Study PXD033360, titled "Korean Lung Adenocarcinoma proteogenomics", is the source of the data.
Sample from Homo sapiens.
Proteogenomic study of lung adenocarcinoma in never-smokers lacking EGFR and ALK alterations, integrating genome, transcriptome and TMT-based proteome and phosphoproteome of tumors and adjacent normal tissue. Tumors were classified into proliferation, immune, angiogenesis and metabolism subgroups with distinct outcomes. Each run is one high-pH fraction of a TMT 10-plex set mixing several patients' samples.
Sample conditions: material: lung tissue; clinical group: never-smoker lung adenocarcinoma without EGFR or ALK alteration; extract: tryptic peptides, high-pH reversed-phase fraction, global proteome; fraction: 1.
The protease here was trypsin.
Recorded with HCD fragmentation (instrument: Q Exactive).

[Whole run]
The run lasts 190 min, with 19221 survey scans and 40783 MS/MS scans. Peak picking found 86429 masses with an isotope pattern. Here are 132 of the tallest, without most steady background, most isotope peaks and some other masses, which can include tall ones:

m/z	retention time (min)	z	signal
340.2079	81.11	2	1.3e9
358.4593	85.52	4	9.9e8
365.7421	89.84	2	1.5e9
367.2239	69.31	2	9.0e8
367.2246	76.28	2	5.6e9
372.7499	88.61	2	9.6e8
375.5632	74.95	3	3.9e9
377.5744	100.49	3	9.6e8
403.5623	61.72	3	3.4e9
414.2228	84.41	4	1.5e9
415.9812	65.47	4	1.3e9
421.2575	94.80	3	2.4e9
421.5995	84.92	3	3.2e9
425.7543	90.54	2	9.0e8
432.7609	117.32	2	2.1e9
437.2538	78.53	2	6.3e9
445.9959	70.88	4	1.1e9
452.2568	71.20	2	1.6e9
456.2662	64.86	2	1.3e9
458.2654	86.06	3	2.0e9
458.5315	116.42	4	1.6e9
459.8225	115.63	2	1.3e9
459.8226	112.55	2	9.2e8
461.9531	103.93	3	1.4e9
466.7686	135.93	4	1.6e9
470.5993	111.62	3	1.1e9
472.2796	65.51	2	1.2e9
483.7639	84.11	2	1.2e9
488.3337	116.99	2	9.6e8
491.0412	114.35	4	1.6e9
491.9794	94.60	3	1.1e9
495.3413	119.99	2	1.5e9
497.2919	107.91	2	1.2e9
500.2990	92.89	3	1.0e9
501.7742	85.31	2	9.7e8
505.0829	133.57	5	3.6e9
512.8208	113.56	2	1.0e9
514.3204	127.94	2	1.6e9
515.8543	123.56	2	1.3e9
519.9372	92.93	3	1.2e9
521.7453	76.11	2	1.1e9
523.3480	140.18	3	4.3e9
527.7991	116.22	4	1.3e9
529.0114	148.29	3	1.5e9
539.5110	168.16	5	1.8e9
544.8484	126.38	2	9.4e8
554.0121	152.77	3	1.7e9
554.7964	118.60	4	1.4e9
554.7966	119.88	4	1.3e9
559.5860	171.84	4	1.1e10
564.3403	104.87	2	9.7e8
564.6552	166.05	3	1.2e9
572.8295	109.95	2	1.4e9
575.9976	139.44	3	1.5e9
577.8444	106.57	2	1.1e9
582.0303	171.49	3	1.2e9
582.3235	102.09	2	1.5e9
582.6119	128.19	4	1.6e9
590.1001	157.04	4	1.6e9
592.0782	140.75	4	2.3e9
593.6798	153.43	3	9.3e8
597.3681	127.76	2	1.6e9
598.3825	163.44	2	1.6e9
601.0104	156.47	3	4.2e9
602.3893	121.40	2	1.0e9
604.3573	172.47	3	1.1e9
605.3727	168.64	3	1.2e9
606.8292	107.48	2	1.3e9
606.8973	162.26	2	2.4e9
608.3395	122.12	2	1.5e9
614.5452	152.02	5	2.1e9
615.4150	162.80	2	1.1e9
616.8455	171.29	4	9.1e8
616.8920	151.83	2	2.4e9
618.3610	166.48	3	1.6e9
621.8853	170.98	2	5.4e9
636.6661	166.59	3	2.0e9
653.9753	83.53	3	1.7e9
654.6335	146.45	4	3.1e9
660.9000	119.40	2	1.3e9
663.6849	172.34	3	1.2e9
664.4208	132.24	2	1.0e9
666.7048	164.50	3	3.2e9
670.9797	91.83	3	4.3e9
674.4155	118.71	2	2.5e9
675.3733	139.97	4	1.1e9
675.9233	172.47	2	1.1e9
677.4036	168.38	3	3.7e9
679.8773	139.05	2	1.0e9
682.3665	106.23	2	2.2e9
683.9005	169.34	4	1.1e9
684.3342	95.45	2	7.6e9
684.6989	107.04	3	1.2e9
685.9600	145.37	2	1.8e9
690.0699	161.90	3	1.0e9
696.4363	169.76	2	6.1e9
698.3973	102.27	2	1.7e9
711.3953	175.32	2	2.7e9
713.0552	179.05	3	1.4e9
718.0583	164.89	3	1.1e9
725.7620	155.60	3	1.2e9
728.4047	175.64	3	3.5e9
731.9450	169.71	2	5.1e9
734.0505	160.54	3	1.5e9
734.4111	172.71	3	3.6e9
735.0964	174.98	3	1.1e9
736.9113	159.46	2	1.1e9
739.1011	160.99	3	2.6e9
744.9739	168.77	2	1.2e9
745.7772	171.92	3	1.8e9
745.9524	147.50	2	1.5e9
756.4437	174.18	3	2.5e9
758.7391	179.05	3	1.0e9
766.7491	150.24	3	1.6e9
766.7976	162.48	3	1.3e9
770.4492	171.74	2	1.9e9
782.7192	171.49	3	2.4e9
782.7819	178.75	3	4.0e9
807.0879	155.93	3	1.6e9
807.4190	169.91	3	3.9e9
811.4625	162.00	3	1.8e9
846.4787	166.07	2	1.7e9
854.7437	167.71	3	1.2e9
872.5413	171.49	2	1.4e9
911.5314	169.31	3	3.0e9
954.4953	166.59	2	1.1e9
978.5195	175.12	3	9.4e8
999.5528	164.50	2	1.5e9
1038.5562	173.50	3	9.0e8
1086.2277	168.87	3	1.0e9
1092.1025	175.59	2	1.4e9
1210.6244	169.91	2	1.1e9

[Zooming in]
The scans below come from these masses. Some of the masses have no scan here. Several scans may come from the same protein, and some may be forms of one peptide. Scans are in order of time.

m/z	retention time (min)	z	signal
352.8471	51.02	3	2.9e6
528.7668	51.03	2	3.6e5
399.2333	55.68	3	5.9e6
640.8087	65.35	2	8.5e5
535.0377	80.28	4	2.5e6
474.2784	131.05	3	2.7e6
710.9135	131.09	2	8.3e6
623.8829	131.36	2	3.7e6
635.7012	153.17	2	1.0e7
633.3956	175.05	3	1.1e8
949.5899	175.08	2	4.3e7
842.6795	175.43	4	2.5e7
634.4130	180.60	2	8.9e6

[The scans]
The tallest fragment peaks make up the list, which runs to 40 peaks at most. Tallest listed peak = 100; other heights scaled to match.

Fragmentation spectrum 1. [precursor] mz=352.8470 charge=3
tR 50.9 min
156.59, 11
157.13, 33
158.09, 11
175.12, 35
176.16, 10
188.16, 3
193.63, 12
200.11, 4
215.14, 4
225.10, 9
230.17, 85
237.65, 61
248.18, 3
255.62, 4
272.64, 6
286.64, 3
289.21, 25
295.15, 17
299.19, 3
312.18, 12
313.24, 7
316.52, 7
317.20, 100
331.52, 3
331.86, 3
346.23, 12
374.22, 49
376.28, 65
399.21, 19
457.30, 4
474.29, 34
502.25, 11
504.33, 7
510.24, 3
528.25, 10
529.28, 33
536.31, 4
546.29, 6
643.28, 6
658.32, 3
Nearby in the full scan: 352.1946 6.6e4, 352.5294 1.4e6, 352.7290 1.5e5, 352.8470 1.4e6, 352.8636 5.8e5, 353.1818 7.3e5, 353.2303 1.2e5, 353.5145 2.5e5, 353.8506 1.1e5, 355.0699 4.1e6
Assigned peaks: 317.20 is b(1); 230.17 is whole tag; 175.12 is y(1); 529.28 is b(3); 289.21 is a(1); 399.21 is y(3); 295.15 is y(2)-NH3; 312.18 is y(2); 156.59 is y(2)++; 158.09 is y(1)-NH3; 528.25 is y(4); 643.28 is y(5); 200.11 is y(3)++; 255.62 is y(4)-H2O++; 658.32 is b(4); 510.24 is y(4)-H2O
Possible peptides:
1. (+229.16)-SPDESHR, very high, 99%
From: Periodic tryptophan protein 1 homolog (PWP1, Q13610)

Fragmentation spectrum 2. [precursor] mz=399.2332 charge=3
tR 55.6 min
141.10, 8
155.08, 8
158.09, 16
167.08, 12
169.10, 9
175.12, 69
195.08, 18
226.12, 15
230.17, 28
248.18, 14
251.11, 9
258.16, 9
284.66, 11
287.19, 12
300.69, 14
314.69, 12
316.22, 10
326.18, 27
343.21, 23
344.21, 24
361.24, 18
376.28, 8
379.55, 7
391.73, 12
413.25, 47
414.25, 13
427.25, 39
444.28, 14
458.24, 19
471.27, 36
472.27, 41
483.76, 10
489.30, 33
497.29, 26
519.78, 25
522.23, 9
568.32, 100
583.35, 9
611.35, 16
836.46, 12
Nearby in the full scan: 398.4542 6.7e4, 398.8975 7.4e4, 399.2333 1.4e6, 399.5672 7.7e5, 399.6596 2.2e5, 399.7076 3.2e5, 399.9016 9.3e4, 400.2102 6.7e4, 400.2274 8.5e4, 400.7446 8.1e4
Assigned peaks: 568.32 is y(6); 175.12 is y(1); 472.27 is b(3); 427.25 is b(7)++; 471.27 is y(5); 230.17 is whole tag; 326.18 is y(3)-NH3; 344.21 is b(2); 343.21 is y(3); 158.09 is y(1)-NH3; 611.35 is b(4)-NH3; 226.12 is internal-PGA; 444.28 is a(3); 414.25 is y(4); 836.46 is b(7)-NH3; 287.19 is b(1); 314.69 is b(4)++; 391.73 is b(6)++; 284.66 is y(6)++; 316.22 is a(2); 169.10 is internal-AP; 155.08 is internal-PG; 141.10 is internal-AP-CO
Possible peptides:
1. (+229.16)-GGQRPGAPAR, very high, 99%
From: Thrombospondin type-1 domain-containing protein 4 (THSD4, Q6ZMP0)

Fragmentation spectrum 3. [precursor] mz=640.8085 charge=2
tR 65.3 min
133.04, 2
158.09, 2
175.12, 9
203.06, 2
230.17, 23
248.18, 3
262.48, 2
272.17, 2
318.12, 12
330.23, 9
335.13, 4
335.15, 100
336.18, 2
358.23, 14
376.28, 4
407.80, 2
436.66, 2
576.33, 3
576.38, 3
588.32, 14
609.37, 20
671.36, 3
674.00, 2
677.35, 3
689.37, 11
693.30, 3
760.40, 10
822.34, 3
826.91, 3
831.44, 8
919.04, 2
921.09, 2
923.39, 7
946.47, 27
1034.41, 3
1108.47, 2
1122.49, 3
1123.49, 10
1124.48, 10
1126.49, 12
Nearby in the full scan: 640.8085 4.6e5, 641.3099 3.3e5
Assigned peaks: 335.15 is y(2); 946.47 is b(7); 230.17 is whole tag; 588.32 is b(3); 358.23 is b(1); 318.12 is y(2)-NH3; 689.37 is b(4); 760.40 is b(5); 330.23 is a(1); 175.12 is y(1); 831.44 is b(6); 923.39 is y(8); 671.36 is b(4)-H2O; 822.34 is y(7); 693.30 is y(6); 158.09 is y(1)-NH3; 133.04 is Imm-C(cam)
Possible peptides:
1. (+229.16)-QTETAADC(+57.02)R, very high, 99%
From: Zinc finger protein 217 (ZNF217, O75362)

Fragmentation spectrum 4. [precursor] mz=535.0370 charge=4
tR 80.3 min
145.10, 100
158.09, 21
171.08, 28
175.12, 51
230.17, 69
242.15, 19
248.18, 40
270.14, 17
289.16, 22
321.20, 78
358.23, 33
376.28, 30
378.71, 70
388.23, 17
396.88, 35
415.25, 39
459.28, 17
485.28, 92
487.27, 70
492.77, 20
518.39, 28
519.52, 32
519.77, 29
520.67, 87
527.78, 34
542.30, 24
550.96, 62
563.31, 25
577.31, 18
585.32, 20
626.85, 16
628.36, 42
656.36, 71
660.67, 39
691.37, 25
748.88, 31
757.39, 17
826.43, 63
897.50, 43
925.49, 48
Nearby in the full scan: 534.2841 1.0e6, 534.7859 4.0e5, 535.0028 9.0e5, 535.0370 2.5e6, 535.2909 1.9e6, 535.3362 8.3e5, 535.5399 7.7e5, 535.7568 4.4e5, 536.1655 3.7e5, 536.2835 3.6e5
Assigned peaks: 485.28 is y(5); 321.20 is y(6)++; 487.27 is b(2); 378.71 is y(7)++; 230.17 is whole tag; 550.96 is y(15)+++; 175.12 is y(1); 527.78 is b(7)++; 358.23 is b(1); 748.88 is b(11)++; 691.37 is b(10)++; 542.30 is y(10)++; 289.16 is y(3); 158.09 is y(1)-NH3; 492.77 is y(9)++; 577.31 is b(8)++; 459.28 is a(2); 388.23 is y(4); 626.85 is b(9)++
Possible peptides:
1. (+229.16)-QEPGREQVVEDRPVGGR, very high, 99%
From: Golgi membrane protein 1 (GOLM1, Q8NBJ4)

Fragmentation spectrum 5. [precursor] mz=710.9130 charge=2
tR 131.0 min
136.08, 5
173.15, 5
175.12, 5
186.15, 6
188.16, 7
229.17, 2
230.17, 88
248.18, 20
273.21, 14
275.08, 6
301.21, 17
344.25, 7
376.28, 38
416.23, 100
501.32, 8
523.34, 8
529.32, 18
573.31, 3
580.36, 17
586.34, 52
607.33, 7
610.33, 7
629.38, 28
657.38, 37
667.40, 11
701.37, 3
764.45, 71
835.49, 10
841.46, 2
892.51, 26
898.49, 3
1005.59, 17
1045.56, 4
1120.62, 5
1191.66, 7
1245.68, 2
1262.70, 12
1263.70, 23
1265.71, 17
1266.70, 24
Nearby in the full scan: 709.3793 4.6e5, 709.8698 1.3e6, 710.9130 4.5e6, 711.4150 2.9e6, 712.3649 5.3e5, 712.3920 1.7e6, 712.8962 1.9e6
Assigned peaks: 416.23 is b(2); 230.17 is whole tag; 764.45 is y(5); 586.34 is b(4); 376.28 is y(1); 657.38 is b(5); 629.38 is a(5); 892.51 is y(7); 529.32 is b(3); 1005.59 is y(8); 301.21 is b(1); 580.36 is y(3); 273.21 is a(1); 667.40 is y(4); 835.49 is y(6); 523.34 is y(2); 501.32 is a(3); 1120.62 is y(9); 1045.56 is b(9); 898.49 is b(8); 841.46 is b(7)
Possible peptides:
1. (+229.16)-ADIGAPSGFK(+229.16), very high, 99%
From: Actin nucleation-promoting factor WAS (WAS, P42768)

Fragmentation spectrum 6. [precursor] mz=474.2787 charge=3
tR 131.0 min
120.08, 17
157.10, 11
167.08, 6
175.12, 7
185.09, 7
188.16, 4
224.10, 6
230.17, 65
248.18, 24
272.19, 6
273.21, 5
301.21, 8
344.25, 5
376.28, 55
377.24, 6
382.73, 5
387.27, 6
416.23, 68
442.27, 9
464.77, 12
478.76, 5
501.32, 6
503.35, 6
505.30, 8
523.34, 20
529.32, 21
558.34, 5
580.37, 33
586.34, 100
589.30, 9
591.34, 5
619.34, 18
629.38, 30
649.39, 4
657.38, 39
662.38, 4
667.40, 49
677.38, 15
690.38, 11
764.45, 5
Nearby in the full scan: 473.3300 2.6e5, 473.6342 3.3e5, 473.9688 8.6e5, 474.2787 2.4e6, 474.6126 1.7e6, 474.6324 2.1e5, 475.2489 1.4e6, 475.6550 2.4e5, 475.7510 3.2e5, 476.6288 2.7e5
Same neutral mass as scan 5, at another charge and at about the same time. Shared peaks include that scan's b(3), b(4), b(5), y(1), y(2), y(3), y(4) and y(5).
Assigned peaks: 586.34 is b(4); 416.23 is b(2); 230.17 is whole tag; 376.28 is y(1); 667.40 is y(4); 657.38 is b(5); 580.37 is y(3); 629.38 is a(5); 529.32 is b(3); 523.34 is y(2); 120.08 is Imm-F; 157.10 is internal-PS-CO; 301.21 is b(1); 185.09 is internal-PS; 167.08 is internal-PS-H2O; 501.32 is a(3); 764.45 is y(5); 558.34 is a(4); 382.73 is y(5)++; 273.21 is a(1); 649.39 is y(4)-H2O
Possible peptides:
1. (+229.16)-ADIGAPSGFK(+229.16), very high, 99%
From: Actin nucleation-promoting factor WAS (WAS, P42768)

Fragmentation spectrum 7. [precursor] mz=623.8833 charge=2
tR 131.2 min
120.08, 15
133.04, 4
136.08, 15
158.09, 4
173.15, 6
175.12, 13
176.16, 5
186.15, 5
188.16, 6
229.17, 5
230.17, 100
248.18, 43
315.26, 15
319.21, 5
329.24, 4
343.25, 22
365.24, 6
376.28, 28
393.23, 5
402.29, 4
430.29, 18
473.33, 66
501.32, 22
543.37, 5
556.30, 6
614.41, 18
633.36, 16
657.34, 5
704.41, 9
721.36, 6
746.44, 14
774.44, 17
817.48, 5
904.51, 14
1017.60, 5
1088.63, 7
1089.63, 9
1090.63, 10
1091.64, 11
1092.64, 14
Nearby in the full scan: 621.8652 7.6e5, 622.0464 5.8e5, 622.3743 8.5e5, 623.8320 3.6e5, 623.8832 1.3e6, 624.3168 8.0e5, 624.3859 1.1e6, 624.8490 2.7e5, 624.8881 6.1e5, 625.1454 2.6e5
Assigned peaks: 230.17 is whole tag; 473.33 is y(2); 376.28 is y(1); 343.25 is b(1); 501.32 is b(3); 430.29 is b(2); 614.41 is b(4); 774.44 is b(5); 633.36 is y(3); 315.26 is a(1); 746.44 is y(4); 904.51 is y(6); 817.48 is y(5); 133.04 is Imm-C(cam); 402.29 is a(2)
Possible peptides:
1. (+229.16)-LSALC(+57.02)PK(+229.16), very high, 99%
From: MORC family CW-type zinc finger protein 3 (MORC3, Q14149)

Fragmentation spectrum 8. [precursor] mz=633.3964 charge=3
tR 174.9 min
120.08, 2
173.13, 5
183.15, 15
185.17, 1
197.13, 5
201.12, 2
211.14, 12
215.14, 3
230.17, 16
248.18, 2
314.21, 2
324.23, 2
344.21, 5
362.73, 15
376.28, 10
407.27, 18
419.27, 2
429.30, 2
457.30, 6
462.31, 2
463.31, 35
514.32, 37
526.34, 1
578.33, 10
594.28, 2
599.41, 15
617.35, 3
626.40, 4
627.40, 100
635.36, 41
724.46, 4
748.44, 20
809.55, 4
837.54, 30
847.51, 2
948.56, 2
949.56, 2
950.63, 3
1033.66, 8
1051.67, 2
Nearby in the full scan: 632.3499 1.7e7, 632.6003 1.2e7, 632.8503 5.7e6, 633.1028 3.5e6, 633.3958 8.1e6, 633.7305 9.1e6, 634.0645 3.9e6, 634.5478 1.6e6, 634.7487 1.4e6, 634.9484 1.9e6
Assigned peaks: 627.40 is b(4); 635.36 is y(4); 514.32 is b(3); 463.31 is y(2); 837.54 is b(6); 748.44 is y(5); 230.17 is whole tag; 599.41 is a(4); 183.15 is internal-IP-CO; 211.14 is internal-IP; 376.28 is y(1); 578.33 is y(3); 1033.66 is b(8)-H2O; 457.30 is b(2); 197.13 is internal-IT-H2O; 344.21 is b(1); 173.13 is internal-TV-CO; 724.46 is b(5); 809.55 is a(6); 950.63 is b(7); 617.35 is y(4)-H2O; 215.14 is internal-IT; 314.21 is internal-ITV; 324.23 is internal-IPI; 1051.67 is b(8); 429.30 is a(2); 201.12 is internal-TV; 847.51 is y(6); 949.56 is y(7) iso1; 948.56 is y(7)
Possible peptides:
1. (+229.16)-NLGIPIITVLGDSK(+229.16), very high, 99%
From: Cytoskeleton-associated protein 5 (CKAP5, Q14008)

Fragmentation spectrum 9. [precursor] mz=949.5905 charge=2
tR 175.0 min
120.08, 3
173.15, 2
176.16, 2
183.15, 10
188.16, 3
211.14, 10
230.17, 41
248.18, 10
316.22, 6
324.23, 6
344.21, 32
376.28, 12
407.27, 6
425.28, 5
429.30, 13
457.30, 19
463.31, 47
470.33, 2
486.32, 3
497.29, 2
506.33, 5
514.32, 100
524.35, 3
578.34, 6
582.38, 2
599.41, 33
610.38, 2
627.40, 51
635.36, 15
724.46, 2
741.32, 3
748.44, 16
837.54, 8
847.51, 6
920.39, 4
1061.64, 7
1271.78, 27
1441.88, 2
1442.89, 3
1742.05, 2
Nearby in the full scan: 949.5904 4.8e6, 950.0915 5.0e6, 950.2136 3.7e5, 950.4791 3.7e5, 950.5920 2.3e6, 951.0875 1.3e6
Same neutral mass as scan 8, at another charge and at about the same time. The peaks in common include scan 8's b(5), b(6), y(1), y(2), y(3), y(4), y(5) and y(6).
Assigned peaks: 514.32 is b(3); 627.40 is b(4); 463.31 is y(2); 230.17 is whole tag; 599.41 is a(4); 344.21 is b(1); 1271.78 is y(10); 457.30 is b(2); 748.44 is y(5); 635.36 is y(4); 429.30 is a(2); 376.28 is y(1); 183.15 is internal-IP-CO; 211.14 is internal-IP; 837.54 is b(6); 1061.64 is y(8); 316.22 is a(1); 578.34 is y(3); 324.23 is internal-IPI; 847.51 is y(6); 425.28 is internal-PIIT; 486.32 is a(3); 1442.89 is y(12) iso1; 524.35 is internal-PIITV; 497.29 is b(3)-NH3; 724.46 is b(5); 1441.88 is y(12); 610.38 is b(4)-NH3
Possible peptides:
1. (+229.16)-NLGIPIITVLGDSK(+229.16), very high, 99%
From: Cytoskeleton-associated protein 5 (CKAP5, Q14008)

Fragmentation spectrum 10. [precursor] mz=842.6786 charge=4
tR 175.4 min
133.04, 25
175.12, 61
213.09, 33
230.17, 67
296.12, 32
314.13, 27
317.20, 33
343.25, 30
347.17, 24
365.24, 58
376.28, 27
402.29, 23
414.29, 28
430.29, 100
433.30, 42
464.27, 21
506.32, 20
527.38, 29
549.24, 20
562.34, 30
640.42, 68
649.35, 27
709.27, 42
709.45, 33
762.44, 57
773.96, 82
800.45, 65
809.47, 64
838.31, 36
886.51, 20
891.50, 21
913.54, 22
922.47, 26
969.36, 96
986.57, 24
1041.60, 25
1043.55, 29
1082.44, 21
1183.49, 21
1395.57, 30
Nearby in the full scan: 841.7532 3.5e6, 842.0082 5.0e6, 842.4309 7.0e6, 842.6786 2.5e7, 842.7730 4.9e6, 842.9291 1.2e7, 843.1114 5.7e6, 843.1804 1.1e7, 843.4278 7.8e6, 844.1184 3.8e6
Assigned peaks: nothing assigned
Possible peptides: unknown
Some peaks fit a peptide that may have been co-isolated: (+229.16)-GAGAYIC(+57.02)GEETALIESIEGK(+229.16) (3+), giving 376.28 is y(1); 433.30 is y(2); 562.34 is y(3); 649.35 is b(5); 762.44 is b(6); 891.50 is y(6); 922.47 is b(7)

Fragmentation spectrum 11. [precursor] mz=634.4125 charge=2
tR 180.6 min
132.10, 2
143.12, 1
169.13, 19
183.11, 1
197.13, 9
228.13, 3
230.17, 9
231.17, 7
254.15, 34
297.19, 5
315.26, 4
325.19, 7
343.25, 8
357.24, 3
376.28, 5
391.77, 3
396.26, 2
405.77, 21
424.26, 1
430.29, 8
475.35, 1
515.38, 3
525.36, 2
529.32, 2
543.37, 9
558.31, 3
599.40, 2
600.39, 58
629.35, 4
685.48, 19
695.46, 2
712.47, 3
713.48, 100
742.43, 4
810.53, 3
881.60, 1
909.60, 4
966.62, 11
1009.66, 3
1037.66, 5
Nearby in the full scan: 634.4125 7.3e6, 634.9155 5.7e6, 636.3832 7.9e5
Assigned peaks: 713.48 is b(5); 600.39 is b(4); 254.15 is internal-PVG; 169.13 is internal-PV-CO; 685.48 is a(5); 966.62 is b(8); 543.37 is b(3); 230.17 is whole tag; 197.13 is internal-PV; 430.29 is b(2); 343.25 is b(1); 325.19 is internal-PVGA; 231.17 is y(2); 1037.66 is b(9); 315.26 is a(1); 909.60 is b(7); 515.38 is a(3); 1009.66 is a(9); 228.13 is internal-VGA; 810.53 is b(6); 695.46 is b(5)-H2O; 132.10 is y(1); 525.36 is b(3)-H2O; 881.60 is a(7); 424.26 is internal-PVGAV
Possible peptides:
1. (+229.16)-ISLGLPVGAVI, very high, 99%
From: Large ribosomal subunit protein uL14 (RPL23, P62829)

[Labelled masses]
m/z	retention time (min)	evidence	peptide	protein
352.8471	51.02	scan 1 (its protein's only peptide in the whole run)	(+229.16)-SPDESHR	PWP1 (rests on one peptide)
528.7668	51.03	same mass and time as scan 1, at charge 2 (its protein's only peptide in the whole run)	(+229.16)-SPDESHR	PWP1 (rests on one peptide)
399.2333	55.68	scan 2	(+229.16)-GGQRPGAPAR	THSD4
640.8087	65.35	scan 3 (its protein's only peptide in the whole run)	(+229.16)-QTETAADC(+57.02)R	ZNF217 (rests on one peptide)
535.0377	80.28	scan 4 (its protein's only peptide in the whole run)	(+229.16)-QEPGREQVVEDRPVGGR	GOLM1 (rests on one peptide)
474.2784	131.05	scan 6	(+229.16)-ADIGAPSGFK(+229.16)	WAS
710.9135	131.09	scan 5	(+229.16)-ADIGAPSGFK(+229.16)	WAS
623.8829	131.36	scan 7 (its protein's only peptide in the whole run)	(+229.16)-LSALC(+57.02)PK(+229.16)	MORC3 (rests on one peptide)
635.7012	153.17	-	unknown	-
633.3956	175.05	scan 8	(+229.16)-NLGIPIITVLGDSK(+229.16)	CKAP5
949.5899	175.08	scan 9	(+229.16)-NLGIPIITVLGDSK(+229.16)	CKAP5
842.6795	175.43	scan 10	unknown	-
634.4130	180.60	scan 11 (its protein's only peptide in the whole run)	(+229.16)-ISLGLPVGAVI	RPL23 (rests on one peptide)